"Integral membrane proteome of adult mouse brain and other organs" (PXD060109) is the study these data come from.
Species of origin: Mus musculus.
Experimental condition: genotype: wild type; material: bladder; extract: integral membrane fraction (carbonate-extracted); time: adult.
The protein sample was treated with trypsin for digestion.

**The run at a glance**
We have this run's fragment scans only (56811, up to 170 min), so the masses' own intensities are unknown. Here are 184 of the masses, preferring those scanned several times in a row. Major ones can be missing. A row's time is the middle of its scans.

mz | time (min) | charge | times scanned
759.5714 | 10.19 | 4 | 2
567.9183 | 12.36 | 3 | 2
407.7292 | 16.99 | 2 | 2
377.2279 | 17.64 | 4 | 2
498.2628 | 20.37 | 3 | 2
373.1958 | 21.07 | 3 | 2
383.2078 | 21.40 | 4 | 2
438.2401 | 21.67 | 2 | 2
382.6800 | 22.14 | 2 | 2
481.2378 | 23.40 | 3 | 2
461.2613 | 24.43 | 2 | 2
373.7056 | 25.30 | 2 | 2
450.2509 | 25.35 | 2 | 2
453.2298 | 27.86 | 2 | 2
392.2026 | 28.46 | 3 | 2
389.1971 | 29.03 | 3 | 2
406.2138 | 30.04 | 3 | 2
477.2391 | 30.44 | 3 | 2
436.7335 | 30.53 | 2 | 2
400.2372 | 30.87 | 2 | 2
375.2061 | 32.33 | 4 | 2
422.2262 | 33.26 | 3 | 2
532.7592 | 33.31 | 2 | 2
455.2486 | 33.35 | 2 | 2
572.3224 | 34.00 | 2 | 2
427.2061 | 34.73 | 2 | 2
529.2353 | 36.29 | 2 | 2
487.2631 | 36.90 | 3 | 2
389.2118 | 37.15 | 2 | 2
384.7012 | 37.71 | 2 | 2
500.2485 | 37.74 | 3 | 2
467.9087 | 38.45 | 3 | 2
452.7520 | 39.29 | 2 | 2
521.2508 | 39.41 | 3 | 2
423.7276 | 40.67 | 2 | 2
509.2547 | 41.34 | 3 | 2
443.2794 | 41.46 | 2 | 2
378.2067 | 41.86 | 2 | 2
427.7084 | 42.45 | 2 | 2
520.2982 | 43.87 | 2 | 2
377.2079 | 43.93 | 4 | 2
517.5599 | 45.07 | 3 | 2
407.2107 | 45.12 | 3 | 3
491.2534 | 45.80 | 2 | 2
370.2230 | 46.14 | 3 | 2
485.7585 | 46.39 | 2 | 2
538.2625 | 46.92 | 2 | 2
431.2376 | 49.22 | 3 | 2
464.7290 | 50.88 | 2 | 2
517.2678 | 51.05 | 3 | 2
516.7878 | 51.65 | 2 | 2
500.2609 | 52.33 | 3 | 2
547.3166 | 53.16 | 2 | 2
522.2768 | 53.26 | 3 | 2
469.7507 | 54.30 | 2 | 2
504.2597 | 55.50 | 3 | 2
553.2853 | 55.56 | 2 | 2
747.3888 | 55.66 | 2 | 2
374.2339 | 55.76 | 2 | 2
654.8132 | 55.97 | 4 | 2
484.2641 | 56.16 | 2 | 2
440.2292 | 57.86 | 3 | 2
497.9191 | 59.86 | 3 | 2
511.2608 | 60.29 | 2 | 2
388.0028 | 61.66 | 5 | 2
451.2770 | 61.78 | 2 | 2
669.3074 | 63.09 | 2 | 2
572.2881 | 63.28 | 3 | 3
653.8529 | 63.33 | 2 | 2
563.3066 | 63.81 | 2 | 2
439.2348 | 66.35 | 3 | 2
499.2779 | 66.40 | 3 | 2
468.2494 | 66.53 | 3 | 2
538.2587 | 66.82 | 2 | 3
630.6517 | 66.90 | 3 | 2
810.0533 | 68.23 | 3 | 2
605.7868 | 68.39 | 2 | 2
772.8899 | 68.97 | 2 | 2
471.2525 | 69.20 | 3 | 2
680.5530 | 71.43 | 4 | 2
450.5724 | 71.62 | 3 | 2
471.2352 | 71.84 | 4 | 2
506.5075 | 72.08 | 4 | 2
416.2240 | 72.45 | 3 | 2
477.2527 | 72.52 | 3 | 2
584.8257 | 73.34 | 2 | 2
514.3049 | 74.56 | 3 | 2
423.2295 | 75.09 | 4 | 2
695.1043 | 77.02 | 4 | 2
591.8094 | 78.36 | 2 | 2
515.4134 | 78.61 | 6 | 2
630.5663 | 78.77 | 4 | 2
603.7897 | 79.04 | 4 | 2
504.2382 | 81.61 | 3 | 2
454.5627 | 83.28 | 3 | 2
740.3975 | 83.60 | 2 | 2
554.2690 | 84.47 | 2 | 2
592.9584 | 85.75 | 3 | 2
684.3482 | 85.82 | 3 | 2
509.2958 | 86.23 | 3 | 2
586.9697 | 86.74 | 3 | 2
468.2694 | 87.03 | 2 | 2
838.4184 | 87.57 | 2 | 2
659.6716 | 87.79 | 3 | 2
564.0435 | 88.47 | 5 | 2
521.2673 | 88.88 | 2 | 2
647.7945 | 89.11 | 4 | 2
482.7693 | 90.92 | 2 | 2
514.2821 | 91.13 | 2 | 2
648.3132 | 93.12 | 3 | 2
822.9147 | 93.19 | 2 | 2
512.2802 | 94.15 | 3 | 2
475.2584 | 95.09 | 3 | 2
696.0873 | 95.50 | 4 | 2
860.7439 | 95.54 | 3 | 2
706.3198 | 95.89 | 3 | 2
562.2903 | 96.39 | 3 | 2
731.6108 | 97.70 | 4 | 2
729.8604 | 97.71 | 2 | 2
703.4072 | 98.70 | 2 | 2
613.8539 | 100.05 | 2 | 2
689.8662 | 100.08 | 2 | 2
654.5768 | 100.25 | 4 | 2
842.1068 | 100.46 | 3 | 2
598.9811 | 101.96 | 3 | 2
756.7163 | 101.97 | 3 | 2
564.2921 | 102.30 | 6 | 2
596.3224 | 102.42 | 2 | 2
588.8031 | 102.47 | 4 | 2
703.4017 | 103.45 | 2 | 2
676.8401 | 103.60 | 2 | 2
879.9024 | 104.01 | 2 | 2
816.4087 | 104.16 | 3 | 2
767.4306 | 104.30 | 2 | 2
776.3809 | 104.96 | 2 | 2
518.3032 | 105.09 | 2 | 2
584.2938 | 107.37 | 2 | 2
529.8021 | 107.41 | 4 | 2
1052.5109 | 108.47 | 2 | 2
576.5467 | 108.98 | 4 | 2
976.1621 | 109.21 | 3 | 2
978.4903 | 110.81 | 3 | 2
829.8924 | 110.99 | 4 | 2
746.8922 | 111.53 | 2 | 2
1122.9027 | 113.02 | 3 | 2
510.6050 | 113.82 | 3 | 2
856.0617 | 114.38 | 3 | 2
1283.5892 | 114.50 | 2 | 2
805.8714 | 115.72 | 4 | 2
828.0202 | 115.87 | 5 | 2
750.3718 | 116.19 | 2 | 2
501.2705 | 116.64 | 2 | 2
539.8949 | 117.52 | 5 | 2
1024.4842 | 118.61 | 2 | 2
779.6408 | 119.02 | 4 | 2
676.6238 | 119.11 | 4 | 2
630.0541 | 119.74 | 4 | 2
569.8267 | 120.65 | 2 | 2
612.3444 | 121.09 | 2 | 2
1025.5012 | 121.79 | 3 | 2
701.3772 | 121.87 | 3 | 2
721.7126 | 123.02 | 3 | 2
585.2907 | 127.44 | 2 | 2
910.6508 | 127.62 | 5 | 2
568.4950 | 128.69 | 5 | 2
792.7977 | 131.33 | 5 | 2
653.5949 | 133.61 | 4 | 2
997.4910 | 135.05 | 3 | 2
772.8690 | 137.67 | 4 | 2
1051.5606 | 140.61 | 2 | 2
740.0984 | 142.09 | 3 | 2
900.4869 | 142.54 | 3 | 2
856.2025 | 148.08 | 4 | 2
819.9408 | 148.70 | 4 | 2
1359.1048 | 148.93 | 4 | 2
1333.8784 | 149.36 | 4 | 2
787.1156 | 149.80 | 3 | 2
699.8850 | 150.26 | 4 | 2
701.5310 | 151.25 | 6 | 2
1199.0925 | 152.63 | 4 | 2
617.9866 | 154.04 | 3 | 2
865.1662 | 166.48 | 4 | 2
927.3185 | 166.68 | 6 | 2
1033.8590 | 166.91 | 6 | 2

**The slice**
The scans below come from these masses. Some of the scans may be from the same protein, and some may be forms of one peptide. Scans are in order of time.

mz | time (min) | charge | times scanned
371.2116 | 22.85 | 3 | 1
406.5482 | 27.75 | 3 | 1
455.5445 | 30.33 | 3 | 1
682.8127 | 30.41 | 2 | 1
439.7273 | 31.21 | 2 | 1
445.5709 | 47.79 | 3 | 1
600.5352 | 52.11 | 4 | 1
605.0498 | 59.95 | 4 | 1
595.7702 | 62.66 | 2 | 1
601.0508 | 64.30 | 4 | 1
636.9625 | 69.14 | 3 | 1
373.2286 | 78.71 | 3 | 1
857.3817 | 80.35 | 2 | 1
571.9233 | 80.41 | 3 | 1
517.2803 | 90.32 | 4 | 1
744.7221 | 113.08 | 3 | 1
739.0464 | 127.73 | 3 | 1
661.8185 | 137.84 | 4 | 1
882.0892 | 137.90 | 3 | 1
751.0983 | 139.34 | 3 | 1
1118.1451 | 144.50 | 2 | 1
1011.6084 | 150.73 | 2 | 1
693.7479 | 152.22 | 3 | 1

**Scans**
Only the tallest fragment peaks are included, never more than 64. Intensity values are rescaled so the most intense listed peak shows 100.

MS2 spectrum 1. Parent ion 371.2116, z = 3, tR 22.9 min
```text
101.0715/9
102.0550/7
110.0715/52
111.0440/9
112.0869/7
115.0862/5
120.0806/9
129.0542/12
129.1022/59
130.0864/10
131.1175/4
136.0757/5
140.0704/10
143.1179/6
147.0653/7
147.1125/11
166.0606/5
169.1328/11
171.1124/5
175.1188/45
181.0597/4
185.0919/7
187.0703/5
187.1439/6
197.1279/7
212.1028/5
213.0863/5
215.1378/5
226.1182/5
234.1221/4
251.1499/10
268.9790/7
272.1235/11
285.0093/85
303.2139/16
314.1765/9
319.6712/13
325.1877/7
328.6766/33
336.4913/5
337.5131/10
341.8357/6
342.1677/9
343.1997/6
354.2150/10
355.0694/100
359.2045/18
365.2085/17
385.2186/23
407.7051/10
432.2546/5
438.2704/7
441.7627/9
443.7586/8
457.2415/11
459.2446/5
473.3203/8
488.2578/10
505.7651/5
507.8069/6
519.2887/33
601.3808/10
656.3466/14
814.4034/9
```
Interpretation: QTLLHSEKR [99%]
Source protein: Protein phosphatase 1 regulatory subunit 12A (Ppp1r12a, Q9DBR7)
Peak annotations:
175.1188: y1
303.2139: y2
432.2546: y3
519.2887: y4
656.3466: y5
328.6766: y5++
385.2186: y6++
441.7627: y7++
343.1997: b3
319.6712: y5-H2O++
212.1028: b2-H2O
213.0863: b2-NH3
325.1877: b3-H2O
438.2704: b4-H2O
101.0715: a1
365.2085: parent-H2O+++
102.0550: Imm-E
110.0715: Imm-H
112.0869: Imm-R-NH3

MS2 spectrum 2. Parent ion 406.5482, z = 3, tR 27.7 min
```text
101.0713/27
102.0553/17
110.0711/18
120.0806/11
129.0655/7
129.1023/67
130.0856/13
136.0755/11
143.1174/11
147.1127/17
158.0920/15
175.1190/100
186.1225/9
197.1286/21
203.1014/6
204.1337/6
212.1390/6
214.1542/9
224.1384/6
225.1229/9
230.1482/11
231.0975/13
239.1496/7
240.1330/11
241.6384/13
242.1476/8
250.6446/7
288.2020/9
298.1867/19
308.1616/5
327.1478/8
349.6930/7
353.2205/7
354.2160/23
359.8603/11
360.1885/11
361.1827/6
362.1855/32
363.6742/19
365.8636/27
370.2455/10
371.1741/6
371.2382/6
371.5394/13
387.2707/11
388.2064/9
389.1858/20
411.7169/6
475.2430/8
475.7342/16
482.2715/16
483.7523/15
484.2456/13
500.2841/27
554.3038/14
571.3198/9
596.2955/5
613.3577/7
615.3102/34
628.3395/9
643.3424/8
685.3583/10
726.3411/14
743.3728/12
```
Interpretation: unknown

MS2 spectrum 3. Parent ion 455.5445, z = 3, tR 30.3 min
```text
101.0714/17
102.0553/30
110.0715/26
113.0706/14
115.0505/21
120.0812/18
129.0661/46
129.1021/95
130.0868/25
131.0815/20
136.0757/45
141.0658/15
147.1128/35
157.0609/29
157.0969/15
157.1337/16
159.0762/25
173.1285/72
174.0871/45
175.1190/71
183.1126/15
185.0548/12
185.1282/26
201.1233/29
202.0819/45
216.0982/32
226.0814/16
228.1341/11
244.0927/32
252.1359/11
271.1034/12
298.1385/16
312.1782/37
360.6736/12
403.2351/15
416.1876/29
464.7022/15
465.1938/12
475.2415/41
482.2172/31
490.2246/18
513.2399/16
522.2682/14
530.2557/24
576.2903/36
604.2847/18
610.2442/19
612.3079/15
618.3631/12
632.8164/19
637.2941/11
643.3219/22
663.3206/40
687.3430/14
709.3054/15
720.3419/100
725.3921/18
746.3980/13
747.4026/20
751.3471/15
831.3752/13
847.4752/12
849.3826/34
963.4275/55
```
Interpretation: NSSINEGSTYHR [99%]
Source protein: Protein phosphatase 1 regulatory subunit 12A (Ppp1r12a, Q9DBR7)
Peak annotations:
175.1190: y1
312.1782: y2
475.2415: y3
576.2903: y4
663.3206: y5
720.3419: y6
360.6736: y6++
849.3826: y7
963.4275: y8
482.2172: y8++
202.0819: b2
831.3752: y7-H2O
416.1876: y7-H2O++
185.0548: b2-NH3
271.1034: b3-H2O
174.0871: a2
173.1285: internal-SI-CO
183.1126: internal-SI-H2O
201.1233: internal-SI
216.0982: internal-NE-CO
226.0814: internal-NE-H2O
228.1341: internal-IN
244.0927: internal-NE
102.0553: Imm-E
110.0715: Imm-H
136.0757: Imm-Y

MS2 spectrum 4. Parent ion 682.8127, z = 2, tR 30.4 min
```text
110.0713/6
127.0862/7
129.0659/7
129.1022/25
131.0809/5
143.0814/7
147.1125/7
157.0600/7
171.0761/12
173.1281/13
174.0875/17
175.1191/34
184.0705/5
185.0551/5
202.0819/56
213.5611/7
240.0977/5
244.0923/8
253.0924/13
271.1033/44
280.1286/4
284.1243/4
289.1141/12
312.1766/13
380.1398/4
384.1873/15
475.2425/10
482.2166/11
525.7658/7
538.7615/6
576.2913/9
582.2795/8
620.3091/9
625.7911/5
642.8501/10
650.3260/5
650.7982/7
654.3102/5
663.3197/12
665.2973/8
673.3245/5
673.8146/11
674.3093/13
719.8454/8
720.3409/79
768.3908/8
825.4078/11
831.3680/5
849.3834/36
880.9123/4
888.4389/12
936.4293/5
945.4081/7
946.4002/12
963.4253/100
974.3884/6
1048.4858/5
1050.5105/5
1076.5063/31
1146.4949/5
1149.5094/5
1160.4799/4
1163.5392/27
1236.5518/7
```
The same neutral mass as scan 3, at another charge and at about the same time. Recurring here: that scan's y2, y3, y4, y5, y6, y7, y8 and y8++.
Interpretation: NSSINEGSTYHR [99%]
Source protein: Protein phosphatase 1 regulatory subunit 12A (Ppp1r12a, Q9DBR7)
Peak annotations:
175.1191: y1
312.1766: y2
475.2425: y3
576.2913: y4
663.3197: y5
720.3409: y6
849.3834: y7
963.4253: y8
482.2166: y8++
1076.5063: y9
538.7615: y9++
1163.5392: y10
582.2795: y10++
625.7911: y11++
202.0819: b2
289.1141: b3
831.3680: y7-H2O
945.4081: y8-H2O
946.4002: y8-NH3
184.0705: b2-H2O
185.0551: b2-NH3
271.1033: b3-H2O
384.1873: b4-H2O
174.0875: a2
673.8146: parent-H2O++
244.0923: internal-NE
110.0713: Imm-H

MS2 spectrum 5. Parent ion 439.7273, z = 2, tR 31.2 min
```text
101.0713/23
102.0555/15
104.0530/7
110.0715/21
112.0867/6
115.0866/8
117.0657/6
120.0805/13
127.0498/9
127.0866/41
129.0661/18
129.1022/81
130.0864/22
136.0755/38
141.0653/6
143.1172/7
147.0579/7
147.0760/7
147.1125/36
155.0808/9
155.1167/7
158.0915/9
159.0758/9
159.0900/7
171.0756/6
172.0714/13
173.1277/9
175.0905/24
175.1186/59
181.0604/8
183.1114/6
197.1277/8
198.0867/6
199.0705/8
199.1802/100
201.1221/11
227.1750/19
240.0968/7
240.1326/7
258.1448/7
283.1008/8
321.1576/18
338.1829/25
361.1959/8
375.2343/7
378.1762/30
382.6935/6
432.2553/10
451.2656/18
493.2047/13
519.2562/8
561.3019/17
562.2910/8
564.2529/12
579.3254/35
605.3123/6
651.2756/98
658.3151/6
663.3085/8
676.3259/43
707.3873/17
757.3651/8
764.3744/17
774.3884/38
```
Interpretation: NGQQLYR [99%]
Source protein: Protein EFR3 homolog A (Efr3a, Q8BG67)
Peak annotations:
175.1186: y1
338.1829: y2
451.2656: y3
579.3254: y4
707.3873: y5
172.0714: b2
158.0915: y1-NH3
321.1576: y2-NH3
283.1008: b3-NH3
101.0713: Imm-Q
112.0867: Imm-R-NH3
136.0755: Imm-Y

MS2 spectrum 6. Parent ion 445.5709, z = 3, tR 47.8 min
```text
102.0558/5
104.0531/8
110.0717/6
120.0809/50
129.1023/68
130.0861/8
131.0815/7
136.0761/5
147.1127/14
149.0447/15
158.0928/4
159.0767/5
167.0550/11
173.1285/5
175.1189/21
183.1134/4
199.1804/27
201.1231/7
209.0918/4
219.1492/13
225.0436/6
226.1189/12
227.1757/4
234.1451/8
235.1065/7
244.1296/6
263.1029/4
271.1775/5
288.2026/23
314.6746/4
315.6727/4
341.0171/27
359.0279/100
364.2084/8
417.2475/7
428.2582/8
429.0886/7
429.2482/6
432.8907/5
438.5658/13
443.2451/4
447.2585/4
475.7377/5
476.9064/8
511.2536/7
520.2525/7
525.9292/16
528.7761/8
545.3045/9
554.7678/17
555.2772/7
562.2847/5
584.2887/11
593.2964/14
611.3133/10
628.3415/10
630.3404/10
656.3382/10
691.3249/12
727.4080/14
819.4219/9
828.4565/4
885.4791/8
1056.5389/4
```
Interpretation: LLSAMKEDAAASK [99%]
Source protein: Kinectin (Ktn1, Q61595)
Peak annotations:
147.1127: y1
234.1451: y2
447.2585: y5
562.2847: y6
691.3249: y7
819.4219: y8
475.7377: y9++
511.2536: y10++
554.7678: y11++
611.3133: y12++
227.1757: b2
129.1023: y1-H2O
130.0861: y1-NH3
429.2482: y5-H2O
199.1804: a2
102.0558: Imm-E
104.0531: Imm-M

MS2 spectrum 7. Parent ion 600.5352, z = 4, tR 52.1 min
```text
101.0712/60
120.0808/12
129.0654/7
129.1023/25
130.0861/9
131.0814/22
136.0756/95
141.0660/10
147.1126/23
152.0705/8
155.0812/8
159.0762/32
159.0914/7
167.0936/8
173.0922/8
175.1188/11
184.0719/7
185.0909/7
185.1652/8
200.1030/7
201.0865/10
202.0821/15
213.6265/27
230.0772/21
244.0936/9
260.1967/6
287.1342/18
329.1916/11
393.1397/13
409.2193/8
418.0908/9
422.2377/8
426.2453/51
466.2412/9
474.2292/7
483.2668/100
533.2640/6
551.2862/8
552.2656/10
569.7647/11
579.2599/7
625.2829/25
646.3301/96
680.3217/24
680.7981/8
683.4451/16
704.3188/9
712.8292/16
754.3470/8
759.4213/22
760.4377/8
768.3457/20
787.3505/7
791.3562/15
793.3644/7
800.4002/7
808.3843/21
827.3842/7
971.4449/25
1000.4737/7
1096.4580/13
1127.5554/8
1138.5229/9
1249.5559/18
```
Interpretation: not identified

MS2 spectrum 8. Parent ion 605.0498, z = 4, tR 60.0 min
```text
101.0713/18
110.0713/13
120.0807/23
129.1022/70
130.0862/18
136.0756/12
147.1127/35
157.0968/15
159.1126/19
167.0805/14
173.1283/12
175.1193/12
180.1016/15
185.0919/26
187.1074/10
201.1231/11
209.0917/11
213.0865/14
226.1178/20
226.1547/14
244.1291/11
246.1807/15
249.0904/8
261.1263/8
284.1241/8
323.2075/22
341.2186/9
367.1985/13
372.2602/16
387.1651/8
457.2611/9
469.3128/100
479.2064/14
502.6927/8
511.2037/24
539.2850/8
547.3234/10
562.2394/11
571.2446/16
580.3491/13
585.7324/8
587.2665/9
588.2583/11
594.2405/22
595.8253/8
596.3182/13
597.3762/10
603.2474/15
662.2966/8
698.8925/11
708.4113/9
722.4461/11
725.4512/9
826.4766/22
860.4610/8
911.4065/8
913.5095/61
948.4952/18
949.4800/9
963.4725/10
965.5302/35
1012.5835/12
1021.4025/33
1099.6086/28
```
Interpretation: M(+15.99)ETTHSFGNPSISVSTQQPPKK [90%]
Source protein: Lipoma-preferred partner homolog (Lpp, Q8BFW7)
Peak annotations:
147.1127: y1
372.2602: y3
469.3128: y4
597.3762: y5
826.4766: y7
913.5095: y8
457.2611: y8++
1012.5835: y9
1099.6086: y10
698.8925: y13++
1021.4025: b9
511.2037: b9++
603.2474: b11++
129.1022: y1-H2O
130.0862: y1-NH3
580.3491: y5-NH3
213.0865: b2-CH4SO
502.6927: b9-NH3++
594.2405: b11-H2O++
249.0904: a2
157.0968: internal-PS-CO
159.1126: internal-SV-CO
167.0805: internal-PS-H2O
173.1283: internal-SI-CO
185.0919: internal-PS
187.1074: internal-SV
201.1231: internal-SI
226.1178: internal-QP
226.1547: internal-PK
323.2075: internal-PPK
101.0713: Imm-Q
110.0713: Imm-H
120.0807: Imm-F

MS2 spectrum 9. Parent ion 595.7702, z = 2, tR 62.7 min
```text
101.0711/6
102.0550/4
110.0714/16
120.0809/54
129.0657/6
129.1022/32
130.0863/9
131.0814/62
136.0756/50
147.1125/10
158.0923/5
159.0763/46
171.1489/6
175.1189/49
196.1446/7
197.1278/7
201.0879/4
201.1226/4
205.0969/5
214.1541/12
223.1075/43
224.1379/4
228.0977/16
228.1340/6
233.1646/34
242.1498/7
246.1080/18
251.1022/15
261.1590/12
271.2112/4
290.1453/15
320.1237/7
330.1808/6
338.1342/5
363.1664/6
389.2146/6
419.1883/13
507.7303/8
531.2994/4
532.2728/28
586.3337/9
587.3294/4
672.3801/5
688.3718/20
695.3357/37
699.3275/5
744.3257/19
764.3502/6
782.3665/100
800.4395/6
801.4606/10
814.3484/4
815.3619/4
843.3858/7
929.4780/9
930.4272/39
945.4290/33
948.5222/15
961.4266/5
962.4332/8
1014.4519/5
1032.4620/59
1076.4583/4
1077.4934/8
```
Interpretation: SASYSYLEDR [99%]
Source protein: Protein phosphatase 1 regulatory subunit 12A (Ppp1r12a, Q9DBR7)
Peak annotations:
175.1189: y1
290.1453: y2
419.1883: y3
532.2728: y4
695.3357: y5
782.3665: y6
945.4290: y7
1032.4620: y8
159.0763: b2
246.1080: b3
158.0923: y1-NH3
764.3502: y6-H2O
1014.4519: y8-H2O
507.7303: y8-H2O++
228.0977: b3-H2O
131.0814: a2
223.1075: internal-SY-CO
251.1022: internal-SY
320.1237: internal-SYS-H2O
338.1342: internal-SYS
102.0550: Imm-E
136.0756: Imm-Y

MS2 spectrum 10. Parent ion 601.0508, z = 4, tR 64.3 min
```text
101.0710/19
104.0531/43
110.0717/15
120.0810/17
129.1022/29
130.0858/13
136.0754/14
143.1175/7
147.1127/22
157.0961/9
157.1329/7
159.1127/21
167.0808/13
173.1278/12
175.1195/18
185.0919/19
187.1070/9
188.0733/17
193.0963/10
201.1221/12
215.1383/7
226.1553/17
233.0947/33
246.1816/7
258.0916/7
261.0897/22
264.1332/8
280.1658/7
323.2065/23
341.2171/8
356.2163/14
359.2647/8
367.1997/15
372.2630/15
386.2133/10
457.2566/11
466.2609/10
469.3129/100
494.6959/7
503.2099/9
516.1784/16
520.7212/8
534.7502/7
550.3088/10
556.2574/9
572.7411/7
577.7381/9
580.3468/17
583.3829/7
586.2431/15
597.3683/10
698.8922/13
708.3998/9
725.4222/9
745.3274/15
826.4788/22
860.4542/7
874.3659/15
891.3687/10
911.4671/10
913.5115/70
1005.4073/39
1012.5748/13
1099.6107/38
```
Against scan 8, this peptide measures about 16.00 Da lighter. Recurring here: scan 8's y4, y5, y7, y8, y8++, y9, y10 and y13++. Shifted by that mass, divided by the ion's charge: that scan's b9 to 1005.4073, b9++ to 503.2099.
Interpretation: METTHSFGNPSISVSTQQPPKK [99%]
Source protein: Lipoma-preferred partner homolog (Lpp, Q8BFW7)
Peak annotations:
147.1127: y1
372.2630: y3
469.3129: y4
597.3683: y5
725.4222: y6
826.4788: y7
913.5115: y8
457.2566: y8++
1012.5748: y9
1099.6107: y10
550.3088: y10++
698.8922: y13++
466.2609: y13+++
261.0897: b2
891.3687: b8
1005.4073: b9
503.2099: b9++
129.1022: y1-H2O
130.0858: y1-NH3
580.3468: y5-NH3
708.3998: y6-NH3
494.6959: b9-NH3++
586.2431: b11-H2O++
233.0947: a2
157.0961: internal-PS-CO
159.1127: internal-SV-CO
167.0808: internal-PS-H2O
173.1278: internal-SI-CO
185.0919: internal-PS
187.1070: internal-SV
201.1221: internal-SI
226.1553: internal-PK
323.2065: internal-PPK
101.0710: Imm-Q
104.0531: Imm-M
110.0717: Imm-H
120.0810: Imm-F

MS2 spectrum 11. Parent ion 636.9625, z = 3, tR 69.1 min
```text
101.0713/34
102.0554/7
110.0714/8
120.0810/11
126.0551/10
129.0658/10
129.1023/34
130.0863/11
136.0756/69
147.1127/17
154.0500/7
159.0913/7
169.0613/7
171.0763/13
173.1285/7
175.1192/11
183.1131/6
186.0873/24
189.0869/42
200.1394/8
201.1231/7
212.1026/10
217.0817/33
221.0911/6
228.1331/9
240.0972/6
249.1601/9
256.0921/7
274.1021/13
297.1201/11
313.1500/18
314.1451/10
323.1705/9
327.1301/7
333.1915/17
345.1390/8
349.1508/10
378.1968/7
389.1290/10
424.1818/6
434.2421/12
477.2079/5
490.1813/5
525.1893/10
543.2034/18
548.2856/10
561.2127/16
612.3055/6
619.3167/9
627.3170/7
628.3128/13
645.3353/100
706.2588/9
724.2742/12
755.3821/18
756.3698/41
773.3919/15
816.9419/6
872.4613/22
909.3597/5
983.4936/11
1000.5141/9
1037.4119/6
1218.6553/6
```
Interpretation: SEGDTAYGQQVQPNTWK [99%]
Source protein: Lipoma-preferred partner homolog (Lpp, Q8BFW7)
Peak annotations:
147.1127: y1
333.1915: y2
434.2421: y3
548.2856: y4
645.3353: y5
323.1705: y5++
773.3919: y6
872.4613: y7
1000.5141: y8
217.0817: b2
274.1021: b3
389.1290: b4
490.1813: b5
561.2127: b6
724.2742: b7
909.3597: b9
1037.4119: b10
129.1023: y1-H2O
130.0863: y1-NH3
627.3170: y5-H2O
628.3128: y5-NH3
755.3821: y6-H2O
756.3698: y6-NH3
378.1968: y6-H2O++
983.4936: y8-NH3
256.0921: b3-H2O
543.2034: b6-H2O
706.2588: b7-H2O
189.0869: a2
186.0873: internal-GQ
200.1394: internal-QV-CO
212.1026: internal-PN
221.0911: internal-YG
228.1331: internal-QV
313.1500: internal-PNT
314.1451: internal-GQQ
345.1390: internal-GDTA
349.1508: internal-YGQ
477.2079: internal-YGQQ
101.0713: Imm-Q
102.0554: Imm-E
136.0756: Imm-Y
159.0913: Imm-W

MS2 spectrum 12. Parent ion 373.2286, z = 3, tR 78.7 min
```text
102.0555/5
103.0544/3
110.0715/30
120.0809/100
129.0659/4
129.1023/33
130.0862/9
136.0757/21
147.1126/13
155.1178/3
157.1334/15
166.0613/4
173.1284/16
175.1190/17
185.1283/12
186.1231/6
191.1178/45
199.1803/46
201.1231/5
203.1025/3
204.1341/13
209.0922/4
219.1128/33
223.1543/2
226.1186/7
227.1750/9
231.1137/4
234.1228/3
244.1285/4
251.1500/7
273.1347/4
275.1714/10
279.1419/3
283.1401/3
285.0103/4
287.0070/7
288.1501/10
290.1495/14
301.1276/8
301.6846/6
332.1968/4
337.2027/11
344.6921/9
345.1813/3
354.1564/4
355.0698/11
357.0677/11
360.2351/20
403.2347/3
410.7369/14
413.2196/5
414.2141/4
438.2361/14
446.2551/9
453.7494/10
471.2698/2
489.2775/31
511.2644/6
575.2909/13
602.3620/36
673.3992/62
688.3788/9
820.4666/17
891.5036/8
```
Interpretation: IIAFALEGKR [99%]
Source protein: Trans-Golgi network integral membrane protein 1 (Tgoln1, Q62313) (or a close relative)
Peak annotations:
175.1190: y1
360.2351: y3
489.2775: y4
602.3620: y5
301.6846: y5++
673.3992: y6
337.2027: y6++
820.4666: y7
410.7369: y7++
891.5036: y8
446.2551: y8++
227.1750: b2
471.2698: y4-H2O
199.1803: a2
157.1334: internal-IA-CO
185.1283: internal-IA
186.1231: internal-GK
191.1178: internal-AF-CO
219.1128: internal-AF
290.1495: internal-AFA
332.1968: internal-IAF
403.2347: internal-IAFA
102.0555: Imm-E
120.0809: Imm-F

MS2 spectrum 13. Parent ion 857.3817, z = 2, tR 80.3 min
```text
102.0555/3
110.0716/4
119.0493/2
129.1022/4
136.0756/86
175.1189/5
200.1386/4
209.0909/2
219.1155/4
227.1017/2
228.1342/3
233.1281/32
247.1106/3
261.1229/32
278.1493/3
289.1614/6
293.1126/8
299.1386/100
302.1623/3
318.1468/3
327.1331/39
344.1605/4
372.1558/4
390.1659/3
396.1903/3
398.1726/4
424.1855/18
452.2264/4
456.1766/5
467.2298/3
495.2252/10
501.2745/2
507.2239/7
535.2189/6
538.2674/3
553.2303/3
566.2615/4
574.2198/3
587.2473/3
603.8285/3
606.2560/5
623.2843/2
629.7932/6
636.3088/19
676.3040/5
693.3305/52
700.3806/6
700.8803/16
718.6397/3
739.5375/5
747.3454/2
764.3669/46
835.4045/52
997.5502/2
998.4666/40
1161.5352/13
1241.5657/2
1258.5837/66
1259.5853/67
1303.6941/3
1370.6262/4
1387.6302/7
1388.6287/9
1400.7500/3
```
Interpretation: YYEPYYAAGPSYGGR [99%]
Source protein: Lipoma-preferred partner homolog (Lpp, Q8BFW7)
Peak annotations:
175.1189: y1
289.1614: y3
452.2264: y4
636.3088: y6
693.3305: y7
764.3669: y8
835.4045: y9
998.4666: y10
1161.5352: y11
1258.5837: y12
629.7932: y12++
1387.6302: y13
327.1331: b2
456.1766: b3
553.2303: b4
676.3040: y7-NH3
747.3454: y8-NH3
1241.5657: y12-NH3
535.2189: b4-H2O
299.1386: a2
209.0909: internal-EP-H2O
227.1017: internal-EP
233.1281: internal-PY-CO
261.1229: internal-PY
293.1126: internal-YE
372.1558: internal-YEP-H2O
390.1659: internal-YEP
398.1726: internal-YYA
424.1855: internal-PYY
495.2252: internal-PYYA
566.2615: internal-PYYAA
623.2843: internal-PYYAAG
102.0555: Imm-E
136.0756: Imm-Y
1259.5853: y12 isotope
1388.6287: y13 isotope

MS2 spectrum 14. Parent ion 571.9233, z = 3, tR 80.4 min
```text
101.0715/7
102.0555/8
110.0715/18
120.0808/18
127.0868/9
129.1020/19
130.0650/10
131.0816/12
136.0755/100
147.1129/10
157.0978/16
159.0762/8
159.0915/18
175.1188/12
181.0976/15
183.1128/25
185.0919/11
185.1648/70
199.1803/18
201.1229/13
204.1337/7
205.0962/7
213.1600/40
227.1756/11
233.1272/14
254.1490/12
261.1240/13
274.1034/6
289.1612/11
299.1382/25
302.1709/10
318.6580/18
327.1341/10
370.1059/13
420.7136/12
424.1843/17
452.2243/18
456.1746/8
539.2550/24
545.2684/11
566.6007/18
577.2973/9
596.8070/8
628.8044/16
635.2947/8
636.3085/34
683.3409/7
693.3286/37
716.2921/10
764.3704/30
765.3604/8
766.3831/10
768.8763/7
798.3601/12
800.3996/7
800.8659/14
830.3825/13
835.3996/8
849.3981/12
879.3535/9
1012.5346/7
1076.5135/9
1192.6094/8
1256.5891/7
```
The same neutral mass as scan 13, at another charge and at about the same time. The peaks in common include scan 13's b3, y1, y3, y4, y6, y7, y8 and y9.
Interpretation: YYEPYYAAGPSYGGR [99%]
Source protein: Lipoma-preferred partner homolog (Lpp, Q8BFW7)
Peak annotations:
175.1188: y1
289.1612: y3
452.2243: y4
539.2550: y5
636.3085: y6
318.6580: y6++
693.3286: y7
764.3704: y8
835.3996: y9
327.1341: b2
456.1746: b3
716.2921: b5
879.3535: b6
261.1240: y5-H2O++
299.1382: a2
424.1843: internal-PYY
102.0555: Imm-E
136.0755: Imm-Y

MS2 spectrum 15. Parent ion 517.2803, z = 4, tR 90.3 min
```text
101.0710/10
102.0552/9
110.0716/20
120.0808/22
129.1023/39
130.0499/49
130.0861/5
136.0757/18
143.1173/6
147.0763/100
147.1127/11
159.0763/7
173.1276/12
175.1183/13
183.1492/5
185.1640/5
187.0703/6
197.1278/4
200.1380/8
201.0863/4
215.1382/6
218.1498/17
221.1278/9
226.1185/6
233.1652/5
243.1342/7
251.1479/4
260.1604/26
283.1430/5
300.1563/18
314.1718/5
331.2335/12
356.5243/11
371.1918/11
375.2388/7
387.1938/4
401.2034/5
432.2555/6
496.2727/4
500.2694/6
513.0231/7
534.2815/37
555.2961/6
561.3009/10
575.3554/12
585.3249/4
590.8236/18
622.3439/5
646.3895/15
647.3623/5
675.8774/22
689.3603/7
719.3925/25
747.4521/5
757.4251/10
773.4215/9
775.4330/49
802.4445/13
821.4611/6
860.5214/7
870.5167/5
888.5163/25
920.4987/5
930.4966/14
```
Interpretation: SNKGELSGLLHQLQEKER [99%]
Source protein: Kinectin (Ktn1, Q61595)
Peak annotations:
175.1183: y1
432.2555: y3
561.3009: y4
689.3603: y5
802.4445: y6
930.4966: y7
534.2815: y8++
356.5243: y8+++
590.8236: y9++
647.3623: y10++
675.8774: y11++
719.3925: y12++
622.3439: y16+++
387.1938: b4
500.2694: b10++
513.0231: parent-NH3++++
300.1563: internal-GEL
371.1918: internal-LQE
101.0710: Imm-Q
102.0552: Imm-E
110.0716: Imm-H

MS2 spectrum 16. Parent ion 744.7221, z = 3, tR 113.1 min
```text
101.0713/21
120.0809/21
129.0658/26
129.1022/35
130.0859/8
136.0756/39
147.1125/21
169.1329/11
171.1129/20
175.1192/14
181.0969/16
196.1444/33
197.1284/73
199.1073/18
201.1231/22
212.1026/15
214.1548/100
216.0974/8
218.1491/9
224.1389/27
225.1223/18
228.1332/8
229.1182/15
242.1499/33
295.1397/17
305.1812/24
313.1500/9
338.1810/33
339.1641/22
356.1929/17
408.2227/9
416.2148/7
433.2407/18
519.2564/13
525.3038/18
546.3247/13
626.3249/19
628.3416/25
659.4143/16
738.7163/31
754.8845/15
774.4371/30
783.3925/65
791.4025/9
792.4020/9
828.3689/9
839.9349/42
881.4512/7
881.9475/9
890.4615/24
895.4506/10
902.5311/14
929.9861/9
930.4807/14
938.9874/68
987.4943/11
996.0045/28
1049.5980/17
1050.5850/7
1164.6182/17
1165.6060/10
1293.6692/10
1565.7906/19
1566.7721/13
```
Interpretation: QINPTLGSQEDFKDLLQSAK [99%]
Source protein: Amino acid transporter heavy chain SLC3A2 (Slc3a2, P10852)
Peak annotations:
147.1125: y1
218.1491: y2
305.1812: y3
433.2407: y4
546.3247: y5
659.4143: y6
774.4371: y7
902.5311: y8
1049.5980: y9
525.3038: y9++
1164.6182: y10
1293.6692: y11
754.8845: y13++
1565.7906: y14
783.3925: y14++
839.9349: y15++
890.4615: y16++
938.9874: y17++
626.3249: y17+++
996.0045: y18++
242.1499: b2
356.1929: b3
129.1022: y1-H2O
130.0859: y1-NH3
201.1231: y2-NH3
416.2148: y4-NH3
881.4512: y16-H2O++
881.9475: y16-NH3++
929.9861: y17-H2O++
930.4807: y17-NH3++
987.4943: y18-NH3++
224.1389: b2-H2O
225.1223: b2-NH3
338.1810: b3-H2O
339.1641: b3-NH3
101.0713: a1
214.1548: a2
738.7163: parent-H2O+++
171.1129: internal-LG
181.0969: internal-PT-H2O
199.1073: internal-PT
212.1026: internal-NP
216.0974: internal-SQ
228.1332: internal-IN
229.1182: internal-DL
295.1397: internal-NPT-H2O
313.1500: internal-NPT
120.0809: Imm-F

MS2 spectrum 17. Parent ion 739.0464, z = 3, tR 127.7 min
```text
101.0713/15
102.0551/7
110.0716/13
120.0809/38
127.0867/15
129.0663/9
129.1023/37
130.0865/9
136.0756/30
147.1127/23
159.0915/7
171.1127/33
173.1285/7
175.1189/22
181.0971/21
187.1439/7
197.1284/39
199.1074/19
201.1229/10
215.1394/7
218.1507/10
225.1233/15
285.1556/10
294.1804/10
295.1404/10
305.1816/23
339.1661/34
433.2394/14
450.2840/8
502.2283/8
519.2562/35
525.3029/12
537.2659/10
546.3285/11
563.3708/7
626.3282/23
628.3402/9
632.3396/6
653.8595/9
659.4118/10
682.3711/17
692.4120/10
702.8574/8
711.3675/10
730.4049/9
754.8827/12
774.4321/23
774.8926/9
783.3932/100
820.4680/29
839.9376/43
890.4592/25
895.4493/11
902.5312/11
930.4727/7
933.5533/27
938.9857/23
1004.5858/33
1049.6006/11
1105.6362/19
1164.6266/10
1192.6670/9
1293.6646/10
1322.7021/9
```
Relative to scan 16, this peptide measures about 17.03 Da lighter. The peaks in common include scan 16's y10, y11, y13++, y14++, y15++, y16++, y17++ and y17+++. Moved by the same mass: scan 16's b2 to 225.1233, b3 to 339.1661.
Interpretation: (-17.03)-QINPTLGSQEDFKDLLQSAK [99%]
Source protein: Amino acid transporter heavy chain SLC3A2 (Slc3a2, P10852)
Peak annotations:
147.1127: y1
218.1507: y2
305.1816: y3
433.2394: y4
546.3285: y5
659.4118: y6
774.4321: y7
902.5312: y8
1049.6006: y9
525.3029: y9++
1164.6266: y10
1293.6646: y11
711.3675: y12++
754.8827: y13++
783.3932: y14++
839.9376: y15++
890.4592: y16++
938.9857: y17++
626.3282: y17+++
225.1233: b2
339.1661: b3
537.2659: b5
129.1023: y1-H2O
130.0865: y1-NH3
201.1229: y2-NH3
702.8574: y12-NH3++
930.4727: y17-NH3++
519.2562: b5-H2O
632.3396: b6-H2O
197.1284: a2
171.1127: internal-LG
181.0971: internal-PT-H2O
187.1439: internal-TL-CO
199.1074: internal-PT
215.1394: internal-TL
101.0713: Imm-Q
102.0551: Imm-E
120.0809: Imm-F

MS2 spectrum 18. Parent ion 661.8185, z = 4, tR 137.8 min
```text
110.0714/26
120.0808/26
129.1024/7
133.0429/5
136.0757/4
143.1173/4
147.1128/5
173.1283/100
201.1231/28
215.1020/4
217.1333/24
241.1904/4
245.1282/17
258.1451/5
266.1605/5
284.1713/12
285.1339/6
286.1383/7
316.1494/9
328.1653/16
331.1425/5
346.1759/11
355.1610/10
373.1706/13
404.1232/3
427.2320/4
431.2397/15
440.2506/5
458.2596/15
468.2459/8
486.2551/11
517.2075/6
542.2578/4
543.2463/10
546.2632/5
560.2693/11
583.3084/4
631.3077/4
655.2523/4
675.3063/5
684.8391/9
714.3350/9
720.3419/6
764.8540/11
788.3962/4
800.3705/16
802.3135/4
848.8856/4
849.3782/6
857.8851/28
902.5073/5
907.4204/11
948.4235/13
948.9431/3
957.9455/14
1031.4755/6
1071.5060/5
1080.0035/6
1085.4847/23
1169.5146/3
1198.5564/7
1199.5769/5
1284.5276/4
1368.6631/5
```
Interpretation: SLDGIPFTVDAC(+57.02)GLIHC(+57.02)IEDFHK [99%]
Source protein: Lipoma-preferred partner homolog (Lpp, Q8BFW7)
Peak annotations:
147.1128: y1
284.1713: y2
431.2397: y3
546.2632: y4
675.3063: y5
788.3962: y6
948.4235: y7
1085.4847: y8
543.2463: y8++
1198.5564: y9
1368.6631: y11
684.8391: y11++
764.8540: y12++
800.3705: y13++
857.8851: y14++
907.4204: y15++
957.9455: y16++
1031.4755: y17++
1080.0035: y18++
720.3419: y18+++
201.1231: b2
316.1494: b3
373.1706: b4
486.2551: b5
583.3084: b6
129.1024: y1-H2O
266.1605: y2-H2O
848.8856: y14-H2O++
849.3782: y14-NH3++
948.9431: y16-H2O++
355.1610: b4-H2O
468.2459: b5-H2O
173.1283: a2
458.2596: a5
215.1020: internal-VD
217.1333: internal-PF-CO
245.1282: internal-PF
285.1339: internal-FH
286.1383: internal-LDG
328.1653: internal-PFT-H2O
331.1425: internal-C(+57.02)GL
346.1759: internal-PFT
404.1232: internal-DAC(+57.02)G
560.2693: internal-PFTVD
631.3077: internal-PFTVDA
110.0714: Imm-H
120.0808: Imm-F
133.0429: Imm-C(cam)

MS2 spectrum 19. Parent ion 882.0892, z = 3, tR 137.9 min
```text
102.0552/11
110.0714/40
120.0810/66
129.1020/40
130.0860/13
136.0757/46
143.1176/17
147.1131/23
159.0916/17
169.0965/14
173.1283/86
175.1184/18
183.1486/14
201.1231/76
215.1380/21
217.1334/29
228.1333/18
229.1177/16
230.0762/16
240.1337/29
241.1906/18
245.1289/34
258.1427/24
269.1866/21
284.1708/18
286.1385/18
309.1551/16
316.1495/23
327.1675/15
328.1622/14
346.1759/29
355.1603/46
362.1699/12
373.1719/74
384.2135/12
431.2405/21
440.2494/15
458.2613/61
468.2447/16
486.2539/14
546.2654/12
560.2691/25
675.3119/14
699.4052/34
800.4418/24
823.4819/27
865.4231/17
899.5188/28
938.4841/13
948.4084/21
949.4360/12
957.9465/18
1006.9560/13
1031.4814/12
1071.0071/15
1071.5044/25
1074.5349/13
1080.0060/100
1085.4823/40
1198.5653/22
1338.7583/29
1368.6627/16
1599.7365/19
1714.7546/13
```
The same neutral mass as scan 18, in a different charge state and at about the same time. Shared peaks include scan 18's y4, y5, y8, y9, y11, y16++, y17++ and y18++.
Interpretation: SLDGIPFTVDAC(+57.02)GLIHC(+57.02)IEDFHK [99%]
Source protein: Lipoma-preferred partner homolog (Lpp, Q8BFW7)
Peak annotations:
147.1131: y1
284.1708: y2
431.2405: y3
546.2654: y4
675.3119: y5
1085.4823: y8
1198.5653: y9
1368.6627: y11
1599.7365: y13
1714.7546: y14
957.9465: y16++
1031.4814: y17++
1080.0060: y18++
201.1231: b2
316.1495: b3
373.1719: b4
486.2539: b5
129.1020: y1-H2O
130.0860: y1-NH3
949.4360: y16-NH3++
1071.0071: y18-H2O++
1071.5044: y18-NH3++
355.1603: b4-H2O
468.2447: b5-H2O
173.1283: a2
458.2613: a5
217.1334: internal-PF-CO
229.1177: internal-LD
245.1289: internal-PF
286.1385: internal-LDG
328.1622: internal-PFT-H2O
346.1759: internal-PFT
560.2691: internal-PFTVD
102.0552: Imm-E
110.0714: Imm-H
120.0810: Imm-F

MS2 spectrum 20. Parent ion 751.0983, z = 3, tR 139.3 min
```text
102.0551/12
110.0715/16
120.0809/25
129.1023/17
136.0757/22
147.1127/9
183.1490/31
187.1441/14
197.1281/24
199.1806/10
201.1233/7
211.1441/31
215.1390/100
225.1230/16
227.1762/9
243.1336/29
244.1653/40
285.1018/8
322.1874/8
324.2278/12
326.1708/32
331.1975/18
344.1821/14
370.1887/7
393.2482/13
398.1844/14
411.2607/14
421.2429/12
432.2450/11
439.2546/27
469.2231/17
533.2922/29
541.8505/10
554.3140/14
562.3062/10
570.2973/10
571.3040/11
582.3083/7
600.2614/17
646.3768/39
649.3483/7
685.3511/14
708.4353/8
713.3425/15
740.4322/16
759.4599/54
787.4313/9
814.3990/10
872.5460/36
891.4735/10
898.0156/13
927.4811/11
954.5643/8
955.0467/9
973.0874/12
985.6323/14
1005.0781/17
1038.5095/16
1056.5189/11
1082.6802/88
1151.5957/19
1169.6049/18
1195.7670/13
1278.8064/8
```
Interpretation: ELTLMALHM(+15.99)IPLILLTTSPK [99%]
Source protein: NADH-ubiquinone oxidoreductase chain 4 (Mtnd4, P03911)
Peak annotations:
147.1127: y1
244.1653: y2
331.1975: y3
432.2450: y4
533.2922: y5
646.3768: y6
759.4599: y7
872.5460: y8
985.6323: y9
1082.6802: y10
1195.7670: y11
740.4322: y13++
898.0156: y16++
954.5643: y17++
1005.0781: y18++
243.1336: b2
344.1821: b3
1056.5189: b9
1169.6049: b10
129.1023: y1-H2O
1278.8064: y12-CH4SO
708.4353: y13-CH4SO++
973.0874: y18-CH4SO++
225.1230: b2-H2O
326.1708: b3-H2O
439.2546: b4-H2O
570.2973: b5-H2O
891.4735: b8-H2O
1038.5095: b9-H2O
1151.5957: b10-H2O
102.0551: a1
215.1390: a2
183.1490: internal-IP-CO
199.1806: internal-LI-CO
211.1441: internal-IP
227.1762: internal-LI
285.1018: internal-HM(+15.99)
322.1874: internal-ALH
324.2278: internal-IPL
398.1844: internal-LHM(+15.99)
469.2231: internal-ALHM(+15.99)
110.0715: Imm-H

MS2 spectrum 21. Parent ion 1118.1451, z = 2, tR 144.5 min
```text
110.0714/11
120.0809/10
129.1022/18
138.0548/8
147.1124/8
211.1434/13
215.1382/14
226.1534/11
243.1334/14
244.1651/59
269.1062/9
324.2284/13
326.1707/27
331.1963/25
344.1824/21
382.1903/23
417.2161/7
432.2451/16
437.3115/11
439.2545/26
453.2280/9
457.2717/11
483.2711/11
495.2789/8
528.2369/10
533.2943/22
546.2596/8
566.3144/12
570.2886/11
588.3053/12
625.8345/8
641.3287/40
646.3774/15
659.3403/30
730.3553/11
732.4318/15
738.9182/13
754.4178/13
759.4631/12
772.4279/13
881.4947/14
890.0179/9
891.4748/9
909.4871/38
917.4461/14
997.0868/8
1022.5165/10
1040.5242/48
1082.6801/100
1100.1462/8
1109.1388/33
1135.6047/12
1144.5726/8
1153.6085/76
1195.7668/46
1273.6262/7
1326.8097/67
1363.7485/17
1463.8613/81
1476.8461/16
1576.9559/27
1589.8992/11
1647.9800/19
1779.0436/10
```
Relative to scan 20, this peptide measures about 16.00 Da lighter. The peaks in common include that scan's y2, y3, y4, y5, y6, y7, y10 and y11. Moved by the same mass, divided by the ion's charge: scan 20's b9 to 1040.5242, b10 to 1153.6085, y13++ to 732.4318, y16++ to 890.0179, y18++ to 997.0868.
Interpretation: ELTLMALHMIPLILLTTSPK [99%]
Source protein: NADH-ubiquinone oxidoreductase chain 4 (Mtnd4, P03911)
Peak annotations:
147.1124: y1
244.1651: y2
331.1963: y3
432.2451: y4
533.2943: y5
646.3774: y6
759.4631: y7
1082.6801: y10
1195.7668: y11
1326.8097: y12
1463.8613: y13
732.4318: y13++
1576.9559: y14
1647.9800: y15
1779.0436: y16
890.0179: y16++
997.0868: y18++
243.1334: b2
344.1824: b3
457.2717: b4
588.3053: b5
659.3403: b6
772.4279: b7
909.4871: b8
1040.5242: b9
1153.6085: b10
625.8345: b11++
1363.7485: b12
1476.8461: b13
738.9182: b13++
1589.8992: b14
129.1022: y1-H2O
226.1534: y2-H2O
881.4947: y16-NH3++
326.1707: b3-H2O
439.2545: b4-H2O
570.2886: b5-H2O
641.3287: b6-H2O
754.4178: b7-H2O
891.4748: b8-H2O
1022.5165: b9-H2O
1135.6047: b10-H2O
215.1382: a2
1109.1388: parent-H2O++
211.1434: internal-IP
269.1062: internal-HM
324.2284: internal-IPL
382.1903: internal-LHM
417.2161: internal-TLMA
437.3115: internal-IPLI
453.2280: internal-MALH
110.0714: Imm-H

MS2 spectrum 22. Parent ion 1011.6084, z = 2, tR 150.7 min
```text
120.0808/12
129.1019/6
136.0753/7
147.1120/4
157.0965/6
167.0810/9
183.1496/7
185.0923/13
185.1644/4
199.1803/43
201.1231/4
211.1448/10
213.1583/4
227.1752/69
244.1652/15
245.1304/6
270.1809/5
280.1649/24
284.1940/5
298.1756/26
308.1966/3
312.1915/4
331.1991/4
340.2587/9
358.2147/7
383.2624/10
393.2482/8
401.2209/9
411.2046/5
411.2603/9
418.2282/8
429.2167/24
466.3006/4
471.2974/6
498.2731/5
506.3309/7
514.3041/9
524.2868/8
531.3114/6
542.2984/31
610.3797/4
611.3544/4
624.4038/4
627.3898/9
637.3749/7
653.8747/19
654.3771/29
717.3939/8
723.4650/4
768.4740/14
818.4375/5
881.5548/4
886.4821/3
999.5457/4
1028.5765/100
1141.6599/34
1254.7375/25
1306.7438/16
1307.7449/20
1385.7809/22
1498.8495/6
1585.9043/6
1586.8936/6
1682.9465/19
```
Interpretation: IILPSLMLLPLTWLSSPK [99%]
Source protein: NADH-ubiquinone oxidoreductase chain 4 (Mtnd4, P03911)
Peak annotations:
147.1120: y1
244.1652: y2
331.1991: y3
418.2282: y4
531.3114: y5
717.3939: y6
818.4375: y7
1028.5765: y9
1141.6599: y10
1254.7375: y11
1385.7809: y12
1498.8495: y13
1585.9043: y14
1682.9465: y15
227.1752: b2
340.2587: b3
768.4740: b7
881.5548: b8
129.1019: y1-H2O
506.3309: b5-H2O
199.1803: a2
157.0965: internal-PS-CO
167.0810: internal-PS-H2O
183.1496: internal-LP-CO
185.0923: internal-PS
201.1231: internal-SL
211.1448: internal-LP
245.1304: internal-LM
280.1649: internal-LPS-H2O
298.1756: internal-LPS
312.1915: internal-PLT
358.2147: internal-LML
401.2209: internal-LTW
411.2603: internal-ILPS
429.2167: internal-PSLM
471.2974: internal-LMLL
498.2731: internal-PLTW
514.3041: internal-LTWL
542.2984: internal-PSLML
611.3544: internal-PLTWL
Another precursor seems to contribute: IVAVIGAVVDVQFDEGLPPILNALEVQGR, 3+, precursor 1011.23. Ions: b2 213.1583, b3 284.1940, b4 383.2624, b7 624.4038, y12 1306.7438

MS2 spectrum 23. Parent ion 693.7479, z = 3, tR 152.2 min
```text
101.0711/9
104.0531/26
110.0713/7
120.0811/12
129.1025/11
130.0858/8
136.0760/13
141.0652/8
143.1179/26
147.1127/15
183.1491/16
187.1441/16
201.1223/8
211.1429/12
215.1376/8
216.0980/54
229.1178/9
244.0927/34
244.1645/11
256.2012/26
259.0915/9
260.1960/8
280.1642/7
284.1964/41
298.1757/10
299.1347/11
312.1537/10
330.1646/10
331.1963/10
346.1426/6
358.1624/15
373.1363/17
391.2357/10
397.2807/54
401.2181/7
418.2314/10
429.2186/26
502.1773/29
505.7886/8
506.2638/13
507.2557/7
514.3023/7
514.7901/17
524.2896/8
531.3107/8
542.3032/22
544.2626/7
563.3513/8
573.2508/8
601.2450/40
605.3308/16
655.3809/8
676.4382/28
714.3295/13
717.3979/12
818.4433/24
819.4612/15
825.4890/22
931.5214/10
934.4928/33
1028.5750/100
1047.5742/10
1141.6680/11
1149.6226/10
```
Against scan 22, the neutral mass is about 57.02 Da heavier. Shared peaks include that scan's y2, y3, y4, y5, y6, y7, y9 and y10. Moved by the same mass: that scan's b2 to 284.1964, b3 to 397.2807, b7 to 825.4890.
Interpretation: (+57.02)-IILPSLMLLPLTWLSSPK [75%]
Source protein: NADH-ubiquinone oxidoreductase chain 4 (Mtnd4, P03911), if the peptide is right
Peak annotations:
147.1127: y1
244.1645: y2
331.1963: y3
418.2314: y4
531.3107: y5
717.3979: y6
818.4433: y7
931.5214: y8
1028.5750: y9
514.7901: y9++
1141.6680: y10
284.1964: b2
397.2807: b3
825.4890: b7
129.1025: y1-H2O
130.0858: y1-NH3
505.7886: y9-H2O++
563.3513: b5-H2O
676.4382: b6-H2O
143.1179: a1
256.2012: a2
183.1491: internal-LP-CO
187.1441: internal-LT-CO
201.1223: internal-SL
211.1429: internal-LP
215.1376: internal-LT
280.1642: internal-LPS-H2O
298.1757: internal-LPS
401.2181: internal-LTW
429.2186: internal-PSLM
514.3023: internal-LTWL
542.3032: internal-PSLML
655.3809: internal-PSLMLL
104.0531: Imm-M

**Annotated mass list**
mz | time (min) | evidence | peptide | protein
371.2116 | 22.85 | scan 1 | QTLLHSEKR | Ppp1r12a
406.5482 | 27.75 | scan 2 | not assigned | -
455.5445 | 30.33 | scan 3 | NSSINEGSTYHR | Ppp1r12a
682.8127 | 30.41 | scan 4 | NSSINEGSTYHR | Ppp1r12a
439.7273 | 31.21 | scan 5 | NGQQLYR | Efr3a
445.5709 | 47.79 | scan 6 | LLSAMKEDAAASK | Ktn1
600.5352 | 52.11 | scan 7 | not assigned | -
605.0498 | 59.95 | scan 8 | M(+15.99)ETTHSFGNPSISVSTQQPPKK | Lpp
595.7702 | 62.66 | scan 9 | SASYSYLEDR | Ppp1r12a
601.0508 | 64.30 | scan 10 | METTHSFGNPSISVSTQQPPKK | Lpp
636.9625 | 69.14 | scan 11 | SEGDTAYGQQVQPNTWK | Lpp
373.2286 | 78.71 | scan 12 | IIAFALEGKR | Tgoln1 (or a close relative)
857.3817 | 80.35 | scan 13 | YYEPYYAAGPSYGGR | Lpp
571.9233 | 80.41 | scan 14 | YYEPYYAAGPSYGGR | Lpp
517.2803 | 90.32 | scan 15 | SNKGELSGLLHQLQEKER | Ktn1
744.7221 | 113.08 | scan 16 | QINPTLGSQEDFKDLLQSAK | Slc3a2
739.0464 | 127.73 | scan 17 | (-17.03)-QINPTLGSQEDFKDLLQSAK | Slc3a2
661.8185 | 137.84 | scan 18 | SLDGIPFTVDAC(+57.02)GLIHC(+57.02)IEDFHK | Lpp
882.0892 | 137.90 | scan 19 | SLDGIPFTVDAC(+57.02)GLIHC(+57.02)IEDFHK | Lpp
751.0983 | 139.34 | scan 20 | ELTLMALHM(+15.99)IPLILLTTSPK | Mtnd4
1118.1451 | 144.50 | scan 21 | ELTLMALHMIPLILLTTSPK | Mtnd4
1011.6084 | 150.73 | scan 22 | IILPSLMLLPLTWLSSPK | Mtnd4
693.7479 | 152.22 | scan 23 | (+57.02)-IILPSLMLLPLTWLSSPK (uncertain) | Mtnd4, if the peptide is right

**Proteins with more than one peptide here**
- Scans 1, 3, 4 and 9: 3 peptides of Protein phosphatase 1 regulatory subunit 12A (Ppp1r12a, Q9DBR7). These scans cover residues 287-295, 540-551 and 907-916 of its 1029 residues.
- Scans 6 and 15: 2 peptides of Kinectin (Ktn1, Q61595). These scans cover residues 325-355 of its 1327 residues.
- Scans 8, 10, 11, 13, 14, 18 and 19: 4 peptides of Lipoma-preferred partner homolog (Lpp, Q8BFW7). These scans cover residues 23-44, 297-328 and 509-531 of its 613 residues.
- Scans 20, 21 and 22: 2 peptides of NADH-ubiquinone oxidoreductase chain 4 (Mtnd4, P03911). These scans cover residues 4-21 and 433-452 of its 459 residues. Scan 23 may belong here too.